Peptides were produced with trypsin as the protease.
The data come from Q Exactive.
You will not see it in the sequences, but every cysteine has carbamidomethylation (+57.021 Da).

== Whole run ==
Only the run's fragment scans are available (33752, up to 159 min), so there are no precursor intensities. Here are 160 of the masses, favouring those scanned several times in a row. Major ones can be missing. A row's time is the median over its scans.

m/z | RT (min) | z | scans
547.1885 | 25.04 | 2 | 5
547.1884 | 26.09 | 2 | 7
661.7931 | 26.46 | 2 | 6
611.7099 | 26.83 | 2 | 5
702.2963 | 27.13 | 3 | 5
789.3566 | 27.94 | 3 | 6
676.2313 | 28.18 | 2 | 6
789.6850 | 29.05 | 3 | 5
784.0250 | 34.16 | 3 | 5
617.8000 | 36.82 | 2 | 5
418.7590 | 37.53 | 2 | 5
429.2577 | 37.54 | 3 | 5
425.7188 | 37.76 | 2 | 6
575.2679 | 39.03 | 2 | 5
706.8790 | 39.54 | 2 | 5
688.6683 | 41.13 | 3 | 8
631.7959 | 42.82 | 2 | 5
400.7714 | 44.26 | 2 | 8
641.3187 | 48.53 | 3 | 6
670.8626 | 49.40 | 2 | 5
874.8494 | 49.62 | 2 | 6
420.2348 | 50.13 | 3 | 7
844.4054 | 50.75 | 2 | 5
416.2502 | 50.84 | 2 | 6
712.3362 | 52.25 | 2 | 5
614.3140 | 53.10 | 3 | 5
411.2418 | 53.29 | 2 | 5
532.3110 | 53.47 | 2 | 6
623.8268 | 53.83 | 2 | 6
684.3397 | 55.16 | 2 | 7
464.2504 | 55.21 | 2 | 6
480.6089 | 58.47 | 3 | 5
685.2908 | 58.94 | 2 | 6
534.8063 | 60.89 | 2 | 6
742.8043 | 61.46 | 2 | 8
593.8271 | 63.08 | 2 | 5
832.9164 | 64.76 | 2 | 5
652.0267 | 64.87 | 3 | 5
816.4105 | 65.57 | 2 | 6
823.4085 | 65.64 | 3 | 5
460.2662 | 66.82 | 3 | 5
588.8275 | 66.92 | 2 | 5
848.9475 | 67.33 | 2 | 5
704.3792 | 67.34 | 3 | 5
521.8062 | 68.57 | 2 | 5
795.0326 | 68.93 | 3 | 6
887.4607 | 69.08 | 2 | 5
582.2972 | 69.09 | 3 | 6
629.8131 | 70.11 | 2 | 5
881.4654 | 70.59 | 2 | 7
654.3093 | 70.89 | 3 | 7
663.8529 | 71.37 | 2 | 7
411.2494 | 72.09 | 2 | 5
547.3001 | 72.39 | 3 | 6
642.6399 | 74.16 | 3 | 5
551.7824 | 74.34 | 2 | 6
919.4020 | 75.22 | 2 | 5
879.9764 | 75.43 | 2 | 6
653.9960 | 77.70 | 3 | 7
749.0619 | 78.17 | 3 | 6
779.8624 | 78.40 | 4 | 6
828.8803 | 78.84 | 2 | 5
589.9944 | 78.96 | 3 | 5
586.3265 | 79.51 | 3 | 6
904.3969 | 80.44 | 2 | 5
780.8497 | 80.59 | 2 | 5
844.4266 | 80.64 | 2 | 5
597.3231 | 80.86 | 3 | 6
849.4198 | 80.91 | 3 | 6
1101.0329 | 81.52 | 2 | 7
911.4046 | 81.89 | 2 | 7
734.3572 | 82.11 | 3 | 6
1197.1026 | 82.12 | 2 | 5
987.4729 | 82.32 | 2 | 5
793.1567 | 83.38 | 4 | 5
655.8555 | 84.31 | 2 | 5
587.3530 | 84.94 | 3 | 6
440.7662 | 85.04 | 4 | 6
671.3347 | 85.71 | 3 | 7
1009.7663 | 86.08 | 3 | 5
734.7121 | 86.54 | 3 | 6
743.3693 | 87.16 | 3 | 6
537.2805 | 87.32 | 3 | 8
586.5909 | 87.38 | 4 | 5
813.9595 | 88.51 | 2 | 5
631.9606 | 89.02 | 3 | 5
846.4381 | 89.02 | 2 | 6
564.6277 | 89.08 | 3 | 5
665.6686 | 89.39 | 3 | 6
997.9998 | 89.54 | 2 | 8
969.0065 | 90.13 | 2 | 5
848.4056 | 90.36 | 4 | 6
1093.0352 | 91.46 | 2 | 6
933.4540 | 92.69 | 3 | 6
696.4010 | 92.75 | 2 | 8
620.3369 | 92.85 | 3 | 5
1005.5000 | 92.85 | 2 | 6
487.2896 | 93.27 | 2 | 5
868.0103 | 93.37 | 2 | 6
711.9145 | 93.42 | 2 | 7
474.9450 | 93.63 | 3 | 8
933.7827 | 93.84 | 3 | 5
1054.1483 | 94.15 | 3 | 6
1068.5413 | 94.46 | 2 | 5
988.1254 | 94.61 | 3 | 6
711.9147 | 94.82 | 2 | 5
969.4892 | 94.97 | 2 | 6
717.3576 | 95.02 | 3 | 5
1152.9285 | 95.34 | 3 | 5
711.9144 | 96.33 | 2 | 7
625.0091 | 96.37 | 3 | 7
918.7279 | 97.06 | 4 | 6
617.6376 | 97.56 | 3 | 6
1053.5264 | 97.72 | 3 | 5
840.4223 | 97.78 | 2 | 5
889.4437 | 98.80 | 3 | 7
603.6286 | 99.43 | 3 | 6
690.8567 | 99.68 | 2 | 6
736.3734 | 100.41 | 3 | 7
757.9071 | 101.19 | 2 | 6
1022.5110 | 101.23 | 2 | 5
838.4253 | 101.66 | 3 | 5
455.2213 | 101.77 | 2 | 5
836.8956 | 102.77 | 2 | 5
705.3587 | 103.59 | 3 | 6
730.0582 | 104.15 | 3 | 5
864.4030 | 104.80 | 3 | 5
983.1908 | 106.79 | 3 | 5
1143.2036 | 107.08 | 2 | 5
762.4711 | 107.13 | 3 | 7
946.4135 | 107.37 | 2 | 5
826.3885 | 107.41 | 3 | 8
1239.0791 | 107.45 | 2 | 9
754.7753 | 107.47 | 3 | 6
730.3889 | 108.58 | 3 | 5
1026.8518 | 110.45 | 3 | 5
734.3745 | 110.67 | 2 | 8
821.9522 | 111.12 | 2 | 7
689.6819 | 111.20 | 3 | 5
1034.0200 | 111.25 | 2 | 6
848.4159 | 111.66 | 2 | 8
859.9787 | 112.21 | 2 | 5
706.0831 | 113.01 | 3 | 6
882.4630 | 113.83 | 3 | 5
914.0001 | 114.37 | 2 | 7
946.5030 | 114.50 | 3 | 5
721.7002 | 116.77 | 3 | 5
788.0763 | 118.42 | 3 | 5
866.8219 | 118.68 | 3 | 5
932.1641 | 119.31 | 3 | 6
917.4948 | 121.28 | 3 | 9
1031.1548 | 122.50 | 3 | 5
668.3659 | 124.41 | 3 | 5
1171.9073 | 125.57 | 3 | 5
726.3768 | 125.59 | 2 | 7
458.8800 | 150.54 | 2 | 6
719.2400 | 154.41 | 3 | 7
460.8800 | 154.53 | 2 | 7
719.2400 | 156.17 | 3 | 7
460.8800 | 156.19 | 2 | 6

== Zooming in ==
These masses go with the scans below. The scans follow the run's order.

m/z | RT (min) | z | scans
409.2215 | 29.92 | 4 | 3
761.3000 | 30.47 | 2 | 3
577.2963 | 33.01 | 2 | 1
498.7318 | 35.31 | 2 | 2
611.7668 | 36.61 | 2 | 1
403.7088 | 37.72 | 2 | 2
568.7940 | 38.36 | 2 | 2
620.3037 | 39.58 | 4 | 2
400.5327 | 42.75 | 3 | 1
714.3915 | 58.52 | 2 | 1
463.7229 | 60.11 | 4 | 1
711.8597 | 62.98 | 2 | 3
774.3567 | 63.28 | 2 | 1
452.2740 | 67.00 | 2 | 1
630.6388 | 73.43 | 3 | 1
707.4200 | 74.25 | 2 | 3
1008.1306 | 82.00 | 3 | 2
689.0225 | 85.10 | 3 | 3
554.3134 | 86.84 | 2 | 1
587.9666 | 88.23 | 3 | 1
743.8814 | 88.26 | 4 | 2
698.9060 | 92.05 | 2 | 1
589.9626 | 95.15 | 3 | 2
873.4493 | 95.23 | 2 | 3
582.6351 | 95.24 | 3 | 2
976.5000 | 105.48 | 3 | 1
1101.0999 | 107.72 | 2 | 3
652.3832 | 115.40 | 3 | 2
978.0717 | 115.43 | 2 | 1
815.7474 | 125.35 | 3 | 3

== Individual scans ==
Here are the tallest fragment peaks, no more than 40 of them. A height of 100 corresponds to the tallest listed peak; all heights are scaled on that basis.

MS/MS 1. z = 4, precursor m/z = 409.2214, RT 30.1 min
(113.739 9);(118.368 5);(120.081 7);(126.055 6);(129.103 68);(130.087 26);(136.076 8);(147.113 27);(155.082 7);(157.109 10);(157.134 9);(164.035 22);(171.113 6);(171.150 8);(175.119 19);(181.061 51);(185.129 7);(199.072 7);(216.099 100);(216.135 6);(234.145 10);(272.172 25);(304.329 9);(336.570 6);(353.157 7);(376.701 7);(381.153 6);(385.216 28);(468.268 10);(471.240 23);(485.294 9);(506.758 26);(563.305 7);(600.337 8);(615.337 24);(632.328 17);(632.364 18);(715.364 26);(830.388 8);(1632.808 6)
Candidates, best first: unknown

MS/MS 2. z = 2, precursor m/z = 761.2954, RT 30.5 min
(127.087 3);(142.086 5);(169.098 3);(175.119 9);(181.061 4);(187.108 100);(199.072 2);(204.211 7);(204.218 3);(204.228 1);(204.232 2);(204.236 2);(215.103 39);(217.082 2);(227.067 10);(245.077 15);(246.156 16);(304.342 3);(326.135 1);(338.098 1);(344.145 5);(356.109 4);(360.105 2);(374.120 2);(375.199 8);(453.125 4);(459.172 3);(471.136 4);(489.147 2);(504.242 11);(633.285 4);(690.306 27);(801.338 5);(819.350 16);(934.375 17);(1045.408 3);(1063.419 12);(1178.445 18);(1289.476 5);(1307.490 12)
Candidates, best first: {"DVEDEDEGEEEAR": "very strong"}
Peak identities: y1 175.119 | a2 187.108 | b2 215.103 | internal-ED-CO 217.082 | internal-ED-H2O 227.067 | internal-ED 245.077 | y2 246.156 | b3-H2O 326.135 | b3 344.145 | internal-EDE-H2O 356.109 | internal-DED 360.105 | internal-EDE 374.120 | y3 375.199 | b4 459.172 | internal-EDED 489.147 | y4 504.242 | y5 633.285 | y6 690.306 | y7-H2O 801.338 | y7 819.350 | y8 934.375 | y9-H2O 1045.408 | y9 1063.419 | y10 1178.445 | y11-H2O 1289.476 | y11 1307.490

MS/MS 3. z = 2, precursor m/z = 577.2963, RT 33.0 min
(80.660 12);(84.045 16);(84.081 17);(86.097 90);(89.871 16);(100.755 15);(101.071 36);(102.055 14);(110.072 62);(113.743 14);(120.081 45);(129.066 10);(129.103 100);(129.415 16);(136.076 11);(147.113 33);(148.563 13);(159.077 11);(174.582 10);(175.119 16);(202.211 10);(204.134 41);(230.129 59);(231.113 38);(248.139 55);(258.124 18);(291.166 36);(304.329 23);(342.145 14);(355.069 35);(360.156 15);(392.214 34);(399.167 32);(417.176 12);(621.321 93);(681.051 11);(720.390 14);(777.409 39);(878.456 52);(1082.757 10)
Candidates, best first: {"QFTGVTQTSGK": "very strong"}
Peak identities: Imm-Q-NH3 84.045 | Imm-K-NH3 84.081 | a1 101.071 | Imm-F 120.081 | y1-H2O 129.103 | y1 147.113 | internal-TG 159.077 | y2 204.134 | a2 248.139 | b2-H2O 258.124 | y3 291.166 | b3-NH3 360.156 | y4 392.214 | b4-NH3 417.176 | y6 621.321 | y7 720.390 | y8 777.409 | y9 878.456

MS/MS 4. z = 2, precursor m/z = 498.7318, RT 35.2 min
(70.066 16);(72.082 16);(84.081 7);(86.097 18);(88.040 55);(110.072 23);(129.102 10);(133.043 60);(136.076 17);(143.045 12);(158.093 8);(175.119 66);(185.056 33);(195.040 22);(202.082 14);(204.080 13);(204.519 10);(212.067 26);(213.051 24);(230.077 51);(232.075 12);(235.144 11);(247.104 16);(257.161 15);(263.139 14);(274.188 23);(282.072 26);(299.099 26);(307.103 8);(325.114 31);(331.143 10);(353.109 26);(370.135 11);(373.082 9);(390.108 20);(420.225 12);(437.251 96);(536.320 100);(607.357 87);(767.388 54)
Candidates, best first: {"DNCAVYVR": "very strong"}
Peak identities: Imm-V 72.082 | a1 88.040 | Imm-C(cam) 133.043 | Imm-Y 136.076 | y1-NH3 158.093 | y1 175.119 | a2 202.082 | internal-CA-CO 204.080 | b2-H2O 212.067 | b2-NH3 213.051 | b2 230.077 | internal-CA 232.075 | internal-VY-CO 235.144 | y2-NH3 257.161 | internal-VY 263.139 | y2 274.188 | internal-CAV 331.143 | b3-NH3 373.082 | b3 390.108 | y3-NH3 420.225 | y3 437.251 | y4 536.320 | y5 607.357 | y6 767.388

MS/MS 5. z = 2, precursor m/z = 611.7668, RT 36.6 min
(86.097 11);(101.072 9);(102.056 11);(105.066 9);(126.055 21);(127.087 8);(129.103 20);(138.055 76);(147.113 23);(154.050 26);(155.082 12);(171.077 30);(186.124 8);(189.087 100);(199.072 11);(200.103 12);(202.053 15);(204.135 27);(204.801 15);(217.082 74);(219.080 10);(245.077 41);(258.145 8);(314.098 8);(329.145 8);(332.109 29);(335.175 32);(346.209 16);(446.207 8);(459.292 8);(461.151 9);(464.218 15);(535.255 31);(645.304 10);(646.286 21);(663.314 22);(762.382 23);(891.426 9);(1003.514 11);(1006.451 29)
Candidates, best first: {"SEDEVQAEMGK": "very strong"}
Peak identities: Imm-Q 101.072 | Imm-E 102.056 | y1-H2O 129.103 | y1 147.113 | y2-H2O 186.124 | a2 189.087 | b2-H2O 199.072 | internal-QA 200.103 | y2 204.135 | b2 217.082 | internal-ED 245.077 | b3-H2O 314.098 | internal-QAE 329.145 | b3 332.109 | y3 335.175 | y4-H2O 446.207 | b4 461.151 | y4 464.218 | y5 535.255 | y6-H2O 645.304 | y6-NH3 646.286 | y6 663.314 | y7 762.382 | y8 891.426 | y9 1006.451

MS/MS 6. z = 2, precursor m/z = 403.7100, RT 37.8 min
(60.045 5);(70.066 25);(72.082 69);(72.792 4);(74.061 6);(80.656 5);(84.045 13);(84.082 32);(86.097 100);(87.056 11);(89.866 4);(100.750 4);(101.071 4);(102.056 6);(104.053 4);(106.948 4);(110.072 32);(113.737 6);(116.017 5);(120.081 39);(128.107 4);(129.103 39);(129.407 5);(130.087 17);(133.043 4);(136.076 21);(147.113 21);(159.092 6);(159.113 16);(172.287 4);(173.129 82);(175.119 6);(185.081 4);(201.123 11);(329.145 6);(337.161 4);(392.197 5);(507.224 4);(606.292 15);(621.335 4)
Candidates, best first: no confident match

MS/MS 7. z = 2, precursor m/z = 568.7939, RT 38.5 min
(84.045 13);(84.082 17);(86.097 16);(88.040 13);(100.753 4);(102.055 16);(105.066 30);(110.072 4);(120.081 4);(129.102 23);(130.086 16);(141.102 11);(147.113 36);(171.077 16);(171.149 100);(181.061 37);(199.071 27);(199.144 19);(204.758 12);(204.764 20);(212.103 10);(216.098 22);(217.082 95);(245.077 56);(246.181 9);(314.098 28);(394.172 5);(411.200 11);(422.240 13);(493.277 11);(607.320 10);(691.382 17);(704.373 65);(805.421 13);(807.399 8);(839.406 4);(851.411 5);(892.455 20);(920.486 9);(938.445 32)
Candidates, best first: {"VVSCSCVVVK": "very strong"}
Peak identities: Imm-K-NH3 84.082 | y1-H2O 129.102 | y1-NH3 130.086 | y1 147.113 | a2 171.149 | b2 199.144 | y2 246.181 | y6 691.382 | y7 851.411 | y8 938.445

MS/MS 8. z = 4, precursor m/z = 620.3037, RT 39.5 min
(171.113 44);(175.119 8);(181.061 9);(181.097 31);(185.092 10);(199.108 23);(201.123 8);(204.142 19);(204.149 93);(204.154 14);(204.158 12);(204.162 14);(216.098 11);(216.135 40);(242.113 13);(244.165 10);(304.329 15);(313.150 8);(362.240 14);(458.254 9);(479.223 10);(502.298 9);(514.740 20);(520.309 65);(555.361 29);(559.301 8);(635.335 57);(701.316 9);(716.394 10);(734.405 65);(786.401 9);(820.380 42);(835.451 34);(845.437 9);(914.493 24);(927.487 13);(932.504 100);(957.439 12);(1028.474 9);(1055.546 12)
Candidates, best first: {"RGLMTTCHAMTASQPTVDGTSKK": "very strong"}
Peak identities: internal-GL 171.113 | internal-PT-H2O 181.097 | internal-PT 199.108 | internal-TV 201.123 | internal-SQ 216.098 | internal-SK 216.135 | internal-SQP 313.150 | y3 362.240 | b4 458.254 | b8++ 479.223 | y5-H2O 502.298 | b9++ 514.740 | y5 520.309 | b5 559.301 | y6 635.335 | y7-H2O 716.394 | y7 734.405 | b7 820.380 | y8 835.451 | y9-H2O 914.493 | y9 932.504 | b8 957.439 | b9 1028.474

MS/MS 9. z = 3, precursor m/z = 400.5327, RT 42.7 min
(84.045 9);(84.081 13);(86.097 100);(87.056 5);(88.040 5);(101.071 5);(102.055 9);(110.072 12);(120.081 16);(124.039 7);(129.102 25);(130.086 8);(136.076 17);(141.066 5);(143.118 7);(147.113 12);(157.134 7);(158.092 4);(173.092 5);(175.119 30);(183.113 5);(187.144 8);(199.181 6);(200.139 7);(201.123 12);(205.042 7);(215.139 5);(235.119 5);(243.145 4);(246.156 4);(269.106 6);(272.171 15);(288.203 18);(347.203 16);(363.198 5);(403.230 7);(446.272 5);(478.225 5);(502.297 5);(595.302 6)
Candidates, best first: {"MHGLADEVTAR": "very strong"}
Peak identities: Imm-E-H2O 84.045 | Imm-L/I 86.097 | Imm-D 88.040 | Imm-E 102.055 | Imm-H 110.072 | y1-NH3 158.092 | y1 175.119 | y2 246.156 | b2 269.106 | y3 347.203 | y4 446.272

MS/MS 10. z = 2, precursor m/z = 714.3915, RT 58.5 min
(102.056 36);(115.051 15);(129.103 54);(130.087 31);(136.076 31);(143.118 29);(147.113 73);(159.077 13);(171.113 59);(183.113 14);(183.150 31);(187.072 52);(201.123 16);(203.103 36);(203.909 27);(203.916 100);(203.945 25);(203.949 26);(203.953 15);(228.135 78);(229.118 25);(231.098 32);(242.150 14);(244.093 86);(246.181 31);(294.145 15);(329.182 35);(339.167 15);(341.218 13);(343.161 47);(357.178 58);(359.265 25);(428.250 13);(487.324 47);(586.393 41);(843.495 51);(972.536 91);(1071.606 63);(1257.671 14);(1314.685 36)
Candidates, best first: {"IGGEVEEQVQLVK": "very strong"}
Peak identities: Imm-E 102.056 | internal-GG 115.051 | y1-H2O 129.103 | y1-NH3 130.087 | a2 143.118 | y1 147.113 | internal-GE-CO 159.077 | b2 171.113 | internal-GE 187.072 | internal-EV-CO 201.123 | b3 228.135 | internal-EV 229.118 | internal-QL 242.150 | internal-GGE 244.093 | y2 246.181 | a4 329.182 | b4-H2O 339.167 | internal-VQL 341.218 | internal-GGEV 343.161 | b4 357.178 | y3 359.265 | y4 487.324 | y5 586.393 | y7 843.495 | y8 972.536 | y9 1071.606 | y11 1257.671 | y12 1314.685

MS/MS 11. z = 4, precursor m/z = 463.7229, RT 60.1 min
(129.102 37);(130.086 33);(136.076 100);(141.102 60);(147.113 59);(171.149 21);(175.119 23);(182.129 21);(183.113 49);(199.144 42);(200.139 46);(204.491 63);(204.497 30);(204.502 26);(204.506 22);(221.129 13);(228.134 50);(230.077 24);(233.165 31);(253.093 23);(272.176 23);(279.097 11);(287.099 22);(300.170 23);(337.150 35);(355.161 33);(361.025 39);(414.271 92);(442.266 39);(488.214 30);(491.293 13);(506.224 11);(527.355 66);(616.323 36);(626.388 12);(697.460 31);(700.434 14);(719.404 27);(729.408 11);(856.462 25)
Candidates, best first: {"QVYDMFPDHDLTSRK": "strong"}
Peak identities: y1-H2O 129.102 | y1-NH3 130.086 | Imm-Y 136.076 | y1 147.113 | a2 200.139 | b2 228.134 | b4-H2O 488.214 | y4 491.293 | b4 506.224 | y6 719.404 | y7 856.462
Probable second peptide in the scan: DNGIIPGIK (2+, m/z 463.77): b2 230.077 | b3 287.099 | y4 414.271 | y5 527.355 | y7 697.460

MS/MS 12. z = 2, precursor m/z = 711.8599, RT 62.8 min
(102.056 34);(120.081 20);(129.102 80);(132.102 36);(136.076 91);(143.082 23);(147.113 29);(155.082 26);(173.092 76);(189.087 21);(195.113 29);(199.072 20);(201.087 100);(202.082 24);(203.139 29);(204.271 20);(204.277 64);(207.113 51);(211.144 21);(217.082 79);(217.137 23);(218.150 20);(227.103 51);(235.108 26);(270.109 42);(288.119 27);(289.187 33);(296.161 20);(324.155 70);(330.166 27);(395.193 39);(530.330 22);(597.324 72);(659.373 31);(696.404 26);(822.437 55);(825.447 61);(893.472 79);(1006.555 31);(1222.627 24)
Candidates, best first: {"AESELAYELQAAK": "very strong"}
Peak identities: Imm-E 102.056 | y1-H2O 129.102 | Imm-Y 136.076 | y1 147.113 | a2 173.092 | b2 201.087 | y2 218.150 | b3-H2O 270.109 | b3 288.119 | y3 289.187 | internal-SEL 330.166 | y5 530.330 | y6 659.373 | y7 822.437 | y8 893.472 | y9 1006.555 | y11 1222.627

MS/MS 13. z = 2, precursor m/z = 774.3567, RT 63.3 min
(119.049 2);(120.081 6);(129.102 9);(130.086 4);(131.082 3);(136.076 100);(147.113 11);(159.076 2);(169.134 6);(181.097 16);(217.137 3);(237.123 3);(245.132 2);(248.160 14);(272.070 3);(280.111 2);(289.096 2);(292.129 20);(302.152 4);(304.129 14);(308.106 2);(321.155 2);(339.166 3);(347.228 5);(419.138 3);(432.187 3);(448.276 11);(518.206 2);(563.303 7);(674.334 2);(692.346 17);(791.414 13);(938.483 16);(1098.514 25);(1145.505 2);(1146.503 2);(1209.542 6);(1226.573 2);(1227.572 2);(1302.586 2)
Candidates, best first: {"GTYQCFVEDTVTK": "very strong"}
Peak identities: Imm-F 120.081 | y1-H2O 129.102 | y1-NH3 130.086 | a2 131.082 | Imm-Y 136.076 | y1 147.113 | b2 159.076 | y2 248.160 | internal-CF-CO 280.111 | internal-QC 289.096 | internal-YQ 292.129 | b3-H2O 304.129 | internal-CF 308.106 | y3 347.228 | b4-H2O 432.187 | y4 448.276 | y5 563.303 | y6-H2O 674.334 | y6 692.346 | y7 791.414 | y8 938.483 | y9 1098.514 | y10-NH3 1209.542 | y10 1226.573 | y10 13C 1227.572

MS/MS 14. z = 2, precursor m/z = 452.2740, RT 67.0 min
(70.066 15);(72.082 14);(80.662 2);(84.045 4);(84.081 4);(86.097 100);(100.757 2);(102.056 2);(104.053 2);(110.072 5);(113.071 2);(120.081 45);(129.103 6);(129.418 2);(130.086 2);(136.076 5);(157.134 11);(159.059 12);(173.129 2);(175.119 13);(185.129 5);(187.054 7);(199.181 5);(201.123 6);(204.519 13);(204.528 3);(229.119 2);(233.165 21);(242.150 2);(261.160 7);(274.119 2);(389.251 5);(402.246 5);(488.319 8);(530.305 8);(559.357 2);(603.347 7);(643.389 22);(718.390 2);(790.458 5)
Candidates, best first: {"LFLQNLR": "weak", "IFLQNLR": "weak"}
Peak identities, taking the likeliest candidate: Imm-Q-NH3 84.045 | Imm-L/I 86.097 | Imm-F 120.081 | y1 175.119 | a2 233.165 | internal-LQ 242.150 | b2 261.160 | y3 402.246 | y4 530.305 | y5 643.389 | y6 790.458

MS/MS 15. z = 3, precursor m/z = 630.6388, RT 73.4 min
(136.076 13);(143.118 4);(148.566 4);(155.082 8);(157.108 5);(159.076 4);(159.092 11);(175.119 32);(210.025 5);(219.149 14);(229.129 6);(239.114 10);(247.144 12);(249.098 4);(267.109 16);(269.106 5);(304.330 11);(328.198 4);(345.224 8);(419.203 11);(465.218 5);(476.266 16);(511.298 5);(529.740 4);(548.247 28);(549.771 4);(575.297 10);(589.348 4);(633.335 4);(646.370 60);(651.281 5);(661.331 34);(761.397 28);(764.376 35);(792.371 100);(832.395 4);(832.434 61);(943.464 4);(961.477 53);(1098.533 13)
Candidates, best first: {"RFDEIMHEADGIMVAR": "very strong"}
Peak identities: y1-H2O 157.108 | y1 175.119 | y2-NH3 229.129 | internal-HE-CO 239.114 | internal-HE-H2O 249.098 | internal-HE 267.109 | internal-MH 269.106 | y3-NH3 328.198 | y3 345.224 | b3 419.203 | b7++ 465.218 | y4 476.266 | b8++ 529.740 | b4 548.247 | y10++ 549.771 | y5 589.348 | a5 633.335 | y6 646.370 | b11++ 651.281 | b5 661.331 | y7 761.397 | a6 764.376 | b6 792.371 | y8 832.434 | y9-H2O 943.464 | y9 961.477 | y10 1098.533

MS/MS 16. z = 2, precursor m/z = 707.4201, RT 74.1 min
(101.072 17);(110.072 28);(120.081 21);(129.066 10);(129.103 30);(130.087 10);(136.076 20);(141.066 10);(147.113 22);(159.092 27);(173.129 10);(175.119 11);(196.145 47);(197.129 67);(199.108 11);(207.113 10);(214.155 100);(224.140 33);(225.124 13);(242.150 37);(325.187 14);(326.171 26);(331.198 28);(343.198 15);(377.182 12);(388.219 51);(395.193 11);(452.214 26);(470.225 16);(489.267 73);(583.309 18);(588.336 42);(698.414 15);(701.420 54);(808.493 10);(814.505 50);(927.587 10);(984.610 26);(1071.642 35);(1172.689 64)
Candidates, best first: {"QLTSGLLLVTGPSK": "very strong"}
Peak identities: a1 101.072 | y1-H2O 129.103 | y1-NH3 130.087 | y1 147.113 | a2 214.155 | b2-H2O 224.140 | b2-NH3 225.124 | b2 242.150 | b3-H2O 325.187 | b3-NH3 326.171 | y3 331.198 | b3 343.198 | y4 388.219 | b5-NH3 470.225 | y5 489.267 | b6-NH3 583.309 | y6 588.336 | prec-H2O++ 698.414 | y7 701.420 | b8-H2O 808.493 | y8 814.505 | y9 927.587 | y10 984.610 | y11 1071.642 | y12 1172.689

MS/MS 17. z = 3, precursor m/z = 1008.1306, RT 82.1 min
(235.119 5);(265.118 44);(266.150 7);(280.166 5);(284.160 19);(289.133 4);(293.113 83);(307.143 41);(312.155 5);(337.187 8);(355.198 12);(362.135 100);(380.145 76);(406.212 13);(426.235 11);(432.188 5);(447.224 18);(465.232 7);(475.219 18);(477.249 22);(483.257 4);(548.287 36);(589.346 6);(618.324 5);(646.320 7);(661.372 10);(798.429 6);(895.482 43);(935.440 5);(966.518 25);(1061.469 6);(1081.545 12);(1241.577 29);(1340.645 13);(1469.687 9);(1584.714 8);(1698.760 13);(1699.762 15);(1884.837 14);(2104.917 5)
Candidates, best first: {"YESLPVSAAGYWNDEVCDAPHIAAVCK": "very strong"}
Peak identities: internal-PH 235.119 | a2 265.118 | internal-PVS-H2O 266.150 | internal-PVS 284.160 | y2-H2O 289.133 | b2 293.113 | y2 307.143 | internal-PVSA 355.198 | b3-H2O 362.135 | b3 380.145 | y3 406.212 | internal-PVSAA 426.235 | b4-H2O 475.219 | y4 477.249 | internal-PVSAAG 483.257 | y5 548.287 | internal-PHIAAV 589.346 | y6 661.372 | y7 798.429 | y8 895.482 | y9 966.518 | y10 1081.545 | y11 1241.577 | y12 1340.645 | y13 1469.687 | y14 1584.714 | y15 1698.760 | y15 13C 1699.762 | y16 1884.837 | y18 2104.917

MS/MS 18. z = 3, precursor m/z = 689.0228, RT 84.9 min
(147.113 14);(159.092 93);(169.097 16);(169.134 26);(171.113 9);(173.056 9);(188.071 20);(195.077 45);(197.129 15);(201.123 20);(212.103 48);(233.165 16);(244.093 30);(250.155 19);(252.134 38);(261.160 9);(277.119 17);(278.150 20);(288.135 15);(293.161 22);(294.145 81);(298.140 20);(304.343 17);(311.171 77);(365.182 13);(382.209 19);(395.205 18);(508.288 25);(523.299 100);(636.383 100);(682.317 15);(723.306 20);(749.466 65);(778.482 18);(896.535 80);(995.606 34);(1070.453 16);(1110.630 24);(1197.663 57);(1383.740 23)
Candidates, best first: not identified

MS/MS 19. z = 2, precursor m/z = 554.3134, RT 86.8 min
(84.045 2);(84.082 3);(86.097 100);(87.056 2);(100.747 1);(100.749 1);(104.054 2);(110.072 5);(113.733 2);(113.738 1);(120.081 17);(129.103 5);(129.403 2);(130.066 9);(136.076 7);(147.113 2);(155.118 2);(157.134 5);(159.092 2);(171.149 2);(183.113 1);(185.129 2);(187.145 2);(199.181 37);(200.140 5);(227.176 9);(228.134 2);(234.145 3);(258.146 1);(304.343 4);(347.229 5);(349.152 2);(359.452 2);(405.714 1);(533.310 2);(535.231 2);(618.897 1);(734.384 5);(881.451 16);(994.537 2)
Candidates, best first: {"ILFSNWLSK": "very strong"}
Peak identities: Imm-K-NH3 84.082 | Imm-L/I 86.097 | Imm-N 87.056 | Imm-F 120.081 | y1-H2O 129.103 | y1 147.113 | Imm-W 159.092 | a2 199.181 | b2 227.176 | y2 234.145 | y3 347.229 | internal-FSN 349.152 | y4 533.310 | internal-FSNW 535.231 | y6 734.384 | y7 881.451 | y8 994.537

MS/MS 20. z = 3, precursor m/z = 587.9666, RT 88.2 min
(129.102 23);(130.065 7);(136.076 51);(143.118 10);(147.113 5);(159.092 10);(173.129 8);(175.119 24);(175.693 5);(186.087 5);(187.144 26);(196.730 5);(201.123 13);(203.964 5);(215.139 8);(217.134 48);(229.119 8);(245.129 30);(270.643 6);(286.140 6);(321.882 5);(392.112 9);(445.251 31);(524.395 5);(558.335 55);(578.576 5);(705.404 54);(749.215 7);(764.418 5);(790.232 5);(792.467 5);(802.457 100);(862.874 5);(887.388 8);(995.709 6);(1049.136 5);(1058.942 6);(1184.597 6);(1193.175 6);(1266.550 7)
Candidates, best first: {"AVDM(ox)ELDAVPFLGNVR": "strong"}
Peak identities: a2 143.118 | y1 175.119 | internal-LD-CO 201.123 | internal-PF-CO 217.134 | internal-LD 229.119 | internal-PF 245.129 | b3 286.140 | internal-DM(ox)E 392.112 | y4 445.251 | y5 558.335 | y6 705.404 | y7 802.457

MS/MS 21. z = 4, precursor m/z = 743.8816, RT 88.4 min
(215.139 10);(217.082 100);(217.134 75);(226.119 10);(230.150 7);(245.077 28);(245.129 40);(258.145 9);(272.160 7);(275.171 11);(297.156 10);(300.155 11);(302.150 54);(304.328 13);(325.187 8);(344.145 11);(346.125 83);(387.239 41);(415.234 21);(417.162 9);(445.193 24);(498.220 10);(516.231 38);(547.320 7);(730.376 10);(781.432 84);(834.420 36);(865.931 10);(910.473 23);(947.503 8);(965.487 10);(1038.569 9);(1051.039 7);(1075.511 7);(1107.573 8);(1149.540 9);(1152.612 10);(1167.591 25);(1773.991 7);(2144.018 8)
Candidates, best first: {"TDEVAIPFGITVDFDTVNKEPHSATLR": "strong"}
Peak identities: internal-IT 215.139 | b2 217.082 | internal-PF-CO 217.134 | internal-KE-CO 230.150 | internal-DE 245.077 | internal-PF 245.129 | internal-KE 258.145 | internal-GIT 272.160 | internal-EVA 300.155 | internal-PFG 302.150 | internal-DEV 344.145 | b3 346.125 | internal-IPFG 415.234 | b4 445.193 | b5-H2O 498.220 | b5 516.231 | y5 547.320 | y7 781.432 | y8 910.473 | y17++ 965.487 | y9 1038.569 | y10 1152.612

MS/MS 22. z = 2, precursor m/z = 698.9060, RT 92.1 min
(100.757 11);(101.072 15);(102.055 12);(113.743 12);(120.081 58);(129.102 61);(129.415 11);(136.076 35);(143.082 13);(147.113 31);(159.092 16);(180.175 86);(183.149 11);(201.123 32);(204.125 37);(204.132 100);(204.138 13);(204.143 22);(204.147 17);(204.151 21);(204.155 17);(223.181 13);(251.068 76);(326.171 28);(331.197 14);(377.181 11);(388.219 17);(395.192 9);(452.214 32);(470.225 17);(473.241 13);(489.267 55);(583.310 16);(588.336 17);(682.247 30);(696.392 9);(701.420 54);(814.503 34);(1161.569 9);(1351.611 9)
Relative to scan 16, the neutral mass is about 17.03 Da lighter. Recurring here: that scan's y1, y3, y4, y5, y6, y7 and y8. Shifted by that mass: that scan's b3 to 326.171.
Candidates, best first: {"(pyro)-QLTSGLLLVTGPSK": "very strong"}
Peak identities: Imm-Q 101.072 | y1-H2O 129.102 | y1 147.113 | b3 326.171 | y3 331.197 | y4 388.219 | b4-H2O 395.192 | b5-H2O 452.214 | b5 470.225 | y5 489.267 | b6 583.310 | y6 588.336 | b7 696.392 | y7 701.420 | y8 814.503

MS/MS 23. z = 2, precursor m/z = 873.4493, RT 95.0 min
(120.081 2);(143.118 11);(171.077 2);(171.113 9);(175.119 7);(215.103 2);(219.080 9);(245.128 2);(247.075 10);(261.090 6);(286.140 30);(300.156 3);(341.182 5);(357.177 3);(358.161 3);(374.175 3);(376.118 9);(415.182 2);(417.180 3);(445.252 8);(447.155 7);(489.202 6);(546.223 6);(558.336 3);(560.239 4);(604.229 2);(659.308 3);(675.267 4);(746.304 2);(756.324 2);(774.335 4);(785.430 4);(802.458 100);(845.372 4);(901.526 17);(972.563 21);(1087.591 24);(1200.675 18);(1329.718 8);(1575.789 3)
Against scan 20, this peptide measures about 15.99 Da lighter. The peaks in common include scan 20's b3, y1, y4, y5 and y7.
Candidates, best first: {"AVDMELDAVPFLGNVR": "very strong"}
Peak identities: Imm-F 120.081 | a2 143.118 | b2 171.113 | y1 175.119 | internal-VD 215.103 | internal-DM-CO 219.080 | internal-PF 245.128 | internal-DM 247.075 | internal-ME 261.090 | b3 286.140 | internal-LDA 300.156 | internal-ELD 358.161 | internal-MEL 374.175 | internal-DME 376.118 | b4 417.180 | y4 445.252 | internal-DMEL 489.202 | b5 546.223 | y5 558.336 | b6 659.308 | b7-H2O 756.324 | b7 774.335 | y7-NH3 785.430 | y7 802.458 | b8 845.372 | y8 901.526 | y9 972.563 | y10 1087.591 | y11 1200.675 | y12 1329.718 | y14 1575.789

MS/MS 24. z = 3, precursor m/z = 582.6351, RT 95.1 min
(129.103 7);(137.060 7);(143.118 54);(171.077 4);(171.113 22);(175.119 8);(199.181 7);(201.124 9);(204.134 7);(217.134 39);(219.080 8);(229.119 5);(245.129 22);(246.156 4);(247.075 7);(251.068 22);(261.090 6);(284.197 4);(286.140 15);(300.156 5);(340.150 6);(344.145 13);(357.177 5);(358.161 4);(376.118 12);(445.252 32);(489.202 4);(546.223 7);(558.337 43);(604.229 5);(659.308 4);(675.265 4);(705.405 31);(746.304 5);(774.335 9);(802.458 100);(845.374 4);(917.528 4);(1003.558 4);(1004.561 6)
The same neutral mass as scan 23, at another charge and at about the same time. Recurring here: scan 23's b5, b6, b7, b8, y1, y4, y5 and y7.
Candidates, best first: {"AVDMELDAVPFLGNVR": "very strong"}
Peak identities: a2 143.118 | b2 171.113 | y1 175.119 | internal-LD-CO 201.124 | internal-PF-CO 217.134 | internal-DM-CO 219.080 | internal-LD 229.119 | internal-PF 245.129 | internal-DM 247.075 | internal-ME 261.090 | b3 286.140 | internal-LDA 300.156 | internal-ELD-H2O 340.150 | internal-ELD 358.161 | internal-DME 376.118 | y4 445.252 | internal-DMEL 489.202 | b5 546.223 | y5 558.337 | b6 659.308 | y6 705.405 | b7 774.335 | y7 802.458 | b8 845.374

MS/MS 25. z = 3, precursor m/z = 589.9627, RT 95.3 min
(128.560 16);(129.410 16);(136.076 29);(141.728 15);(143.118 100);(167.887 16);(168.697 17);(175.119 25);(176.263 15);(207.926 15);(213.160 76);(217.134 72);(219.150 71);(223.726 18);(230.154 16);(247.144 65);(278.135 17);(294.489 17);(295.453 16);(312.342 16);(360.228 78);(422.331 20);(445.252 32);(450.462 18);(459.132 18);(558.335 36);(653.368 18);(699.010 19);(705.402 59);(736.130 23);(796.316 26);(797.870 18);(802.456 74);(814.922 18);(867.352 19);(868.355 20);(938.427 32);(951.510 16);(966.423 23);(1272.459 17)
Candidates, best first: {"AVDMELDAVPFLGNVR, carrying a sodium ion in place of a proton (+21.982 Da) at an undetermined site": "weak"}
Peak identities: a2 143.118 | y1 175.119 | y4 445.252 | y5 558.335 | y6 705.402 | b7 796.316 | y7 802.456 | b8 867.352 | b8 13C 868.355 | a9 938.427 | b9 966.423

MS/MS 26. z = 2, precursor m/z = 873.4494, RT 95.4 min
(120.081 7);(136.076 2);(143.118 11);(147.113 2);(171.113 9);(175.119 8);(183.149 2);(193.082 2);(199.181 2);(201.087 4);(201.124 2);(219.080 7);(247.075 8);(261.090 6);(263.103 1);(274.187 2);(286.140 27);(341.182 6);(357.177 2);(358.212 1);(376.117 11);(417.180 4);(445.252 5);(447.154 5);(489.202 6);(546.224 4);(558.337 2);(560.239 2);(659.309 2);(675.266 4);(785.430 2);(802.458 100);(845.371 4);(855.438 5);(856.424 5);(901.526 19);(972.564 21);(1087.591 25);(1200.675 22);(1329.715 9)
The same precursor as scan 23 and at about the same time. The peaks in common include scan 23's y4, y5, y7, y8, y9, y10, y11 and y12.
Candidates, best first: {"AVDMELDAVPFLGNVR": "very strong"}
Peak identities: Imm-F 120.081 | a2 143.118 | b2 171.113 | y1 175.119 | internal-DM-CO 219.080 | internal-DM 247.075 | internal-ME 261.090 | y2 274.187 | b3 286.140 | internal-PFL 358.212 | internal-DME 376.117 | b4 417.180 | y4 445.252 | internal-DMEL 489.202 | b5 546.224 | y5 558.337 | b6 659.309 | y7-NH3 785.430 | y7 802.458 | b8 845.371 | y8 901.526 | y9 972.564 | y10 1087.591 | y11 1200.675 | y12 1329.715

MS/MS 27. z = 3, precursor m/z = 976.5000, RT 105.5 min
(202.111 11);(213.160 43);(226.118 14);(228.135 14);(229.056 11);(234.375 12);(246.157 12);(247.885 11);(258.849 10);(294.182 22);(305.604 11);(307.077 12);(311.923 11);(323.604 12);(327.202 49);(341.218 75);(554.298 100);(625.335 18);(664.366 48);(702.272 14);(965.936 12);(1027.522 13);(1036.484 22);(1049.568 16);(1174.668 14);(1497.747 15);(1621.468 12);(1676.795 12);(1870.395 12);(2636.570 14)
Candidates, best first: {"VINLNEGSPYETLHSYISNAVAPYFK isolated at M+1": "weak", "VINLNEGSPYETLHSYISN(deam)AVAPYFK": "very weak"}
Peak identities, taking the likeliest candidate: b2 213.160 | y2 294.182 | b3 327.202 | internal-INL 341.218 | y4 554.298 | y5 625.335

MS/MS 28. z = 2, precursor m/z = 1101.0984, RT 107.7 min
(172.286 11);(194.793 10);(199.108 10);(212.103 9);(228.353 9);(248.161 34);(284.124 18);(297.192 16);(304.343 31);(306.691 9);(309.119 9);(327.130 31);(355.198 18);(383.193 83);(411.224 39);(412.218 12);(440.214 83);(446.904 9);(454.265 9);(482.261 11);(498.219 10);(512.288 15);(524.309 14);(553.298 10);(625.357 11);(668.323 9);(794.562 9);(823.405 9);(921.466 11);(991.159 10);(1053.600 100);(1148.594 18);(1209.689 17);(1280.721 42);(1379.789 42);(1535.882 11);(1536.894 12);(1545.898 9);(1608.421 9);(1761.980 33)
Candidates, best first: {"GPGLDPEGVVAGVPALFTIYTK": "moderate"}
Peak identities: b3 212.103 | y2 248.161 | internal-PEG 284.124 | internal-PGLD 383.193 | y3 411.224 | a5 412.218 | b5 440.214 | internal-PEGVV 482.261 | y4 524.309 | internal-PEGVVA 553.298 | y5 625.357 | b10 921.466 | y9 1053.600 | b13 1148.594 | y11 1209.689 | y12 1280.721 | y13 1379.789 | y15 1535.882 | y15 13C 1536.894 | y17 1761.980

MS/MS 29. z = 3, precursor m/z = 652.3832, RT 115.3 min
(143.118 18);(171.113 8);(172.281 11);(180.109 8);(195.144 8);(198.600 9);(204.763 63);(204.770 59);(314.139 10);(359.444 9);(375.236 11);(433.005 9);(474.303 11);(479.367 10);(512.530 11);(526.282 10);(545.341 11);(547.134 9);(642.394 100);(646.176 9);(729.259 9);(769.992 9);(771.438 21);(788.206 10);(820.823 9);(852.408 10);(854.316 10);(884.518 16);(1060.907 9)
Candidates, best first: {"GLITQGLFQLLEPAVTVR": "strong"}
Peak identities: a2 143.118 | b2 171.113 | y3 375.236 | y4 474.303 | y5 545.341 | y6 642.394 | y7 771.438 | y8 884.518

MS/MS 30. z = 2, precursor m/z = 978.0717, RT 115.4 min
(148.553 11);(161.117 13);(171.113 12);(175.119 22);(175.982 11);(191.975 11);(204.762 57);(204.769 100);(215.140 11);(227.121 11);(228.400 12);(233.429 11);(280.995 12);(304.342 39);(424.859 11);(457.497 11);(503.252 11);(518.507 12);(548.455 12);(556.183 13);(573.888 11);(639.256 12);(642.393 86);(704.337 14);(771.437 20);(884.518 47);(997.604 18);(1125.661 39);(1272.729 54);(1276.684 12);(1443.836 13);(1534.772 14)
Same neutral mass as scan 29, at another charge and at about the same time. Recurring here: scan 29's b2, y6, y7 and y8.
Candidates, best first: {"GLITQGLFQLLEPAVTVR": "strong"}
Peak identities: b2 171.113 | y1 175.119 | internal-IT 215.140 | y6 642.393 | y7 771.437 | y8 884.518 | y9 997.604 | y10 1125.661 | y11 1272.729

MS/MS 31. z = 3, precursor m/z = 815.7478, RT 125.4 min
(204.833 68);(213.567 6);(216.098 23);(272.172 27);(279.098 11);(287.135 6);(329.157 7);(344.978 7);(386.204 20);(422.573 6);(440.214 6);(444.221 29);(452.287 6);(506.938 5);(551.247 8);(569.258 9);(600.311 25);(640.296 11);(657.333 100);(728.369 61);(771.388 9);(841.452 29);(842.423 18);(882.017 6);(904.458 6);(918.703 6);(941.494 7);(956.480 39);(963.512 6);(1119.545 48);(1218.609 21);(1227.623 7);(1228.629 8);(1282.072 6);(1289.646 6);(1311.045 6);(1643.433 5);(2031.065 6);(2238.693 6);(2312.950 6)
Candidates, best first: {"EAADSLALAVSQAVYDLAGGVGDRP": "very strong"}
Peak identities: internal-SQ 216.098 | y2 272.172 | internal-YD 279.098 | internal-SQA 287.135 | internal-GDR 329.157 | internal-AVSQ 386.204 | y4 444.221 | b6-H2O 569.258 | y6 600.311 | b7-H2O 640.296 | y7 657.333 | y8 728.369 | b8 771.388 | y9 841.452 | b9 842.423 | b10 941.494 | y10 956.480 | y11 1119.545 | y12 1218.609 | b13 1227.623 | b13 13C 1228.629 | y13 1289.646

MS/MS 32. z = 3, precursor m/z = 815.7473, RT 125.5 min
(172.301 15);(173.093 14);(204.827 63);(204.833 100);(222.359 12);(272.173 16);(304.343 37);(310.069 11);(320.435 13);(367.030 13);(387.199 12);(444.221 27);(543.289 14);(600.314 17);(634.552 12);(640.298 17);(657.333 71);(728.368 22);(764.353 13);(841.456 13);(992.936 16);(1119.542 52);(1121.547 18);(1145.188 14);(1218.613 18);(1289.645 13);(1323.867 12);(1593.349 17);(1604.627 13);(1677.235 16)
The same precursor as scan 31 and at about the same time. Shared peaks include scan 31's y4, y6, y7, y8, y9, y11, y12 and y13.
Candidates, best first: {"EAADSLALAVSQAVYDLAGGVGDRP": "strong"}
Peak identities: a2 173.093 | y2 272.173 | y3 387.199 | y4 444.221 | y5 543.289 | y6 600.314 | b7-H2O 640.298 | y7 657.333 | y8 728.368 | y9 841.456 | y11 1119.542 | y12 1218.613 | y13 1289.645

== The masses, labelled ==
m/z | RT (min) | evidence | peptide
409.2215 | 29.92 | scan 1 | not assigned
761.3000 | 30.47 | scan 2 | DVEDEDEGEEEAR
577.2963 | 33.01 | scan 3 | QFTGVTQTSGK
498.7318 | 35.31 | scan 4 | DNCAVYVR
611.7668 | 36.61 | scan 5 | SEDEVQAEMGK
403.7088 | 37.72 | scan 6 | not assigned
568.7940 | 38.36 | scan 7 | VVSCSCVVVK
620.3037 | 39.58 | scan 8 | RGLMTTCHAMTASQPTVDGTSKK
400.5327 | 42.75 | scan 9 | MHGLADEVTAR
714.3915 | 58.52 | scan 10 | IGGEVEEQVQLVK
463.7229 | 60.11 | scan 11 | QVYDMFPDHDLTSRK
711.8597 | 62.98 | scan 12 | AESELAYELQAAK
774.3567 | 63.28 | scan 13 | GTYQCFVEDTVTK
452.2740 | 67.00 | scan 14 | LFLQNLR (I or L uncertain)
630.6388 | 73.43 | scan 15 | RFDEIMHEADGIMVAR
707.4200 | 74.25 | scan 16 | QLTSGLLLVTGPSK
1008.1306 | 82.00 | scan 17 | YESLPVSAAGYWNDEVCDAPHIAAVCK
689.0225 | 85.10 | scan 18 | not assigned
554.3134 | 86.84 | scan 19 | ILFSNWLSK
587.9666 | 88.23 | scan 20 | AVDM(ox)ELDAVPFLGNVR
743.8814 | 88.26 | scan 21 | TDEVAIPFGITVDFDTVNKEPHSATLR
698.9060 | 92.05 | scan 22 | (pyro)-QLTSGLLLVTGPSK
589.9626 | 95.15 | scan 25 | AVDMELDAVPFLGNVR, carrying a sodium ion in place of a proton (+21.982 Da) at an undetermined site (only a guess)
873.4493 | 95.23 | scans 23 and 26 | AVDMELDAVPFLGNVR
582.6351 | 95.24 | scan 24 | AVDMELDAVPFLGNVR
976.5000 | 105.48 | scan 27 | VINLNEGSPYETLHSYISNAVAPYFK isolated at M+1 (only a guess)
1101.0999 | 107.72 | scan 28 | GPGLDPEGVVAGVPALFTIYTK (uncertain)
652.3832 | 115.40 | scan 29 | GLITQGLFQLLEPAVTVR
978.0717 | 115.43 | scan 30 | GLITQGLFQLLEPAVTVR
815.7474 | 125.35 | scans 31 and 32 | EAADSLALAVSQAVYDLAGGVGDRP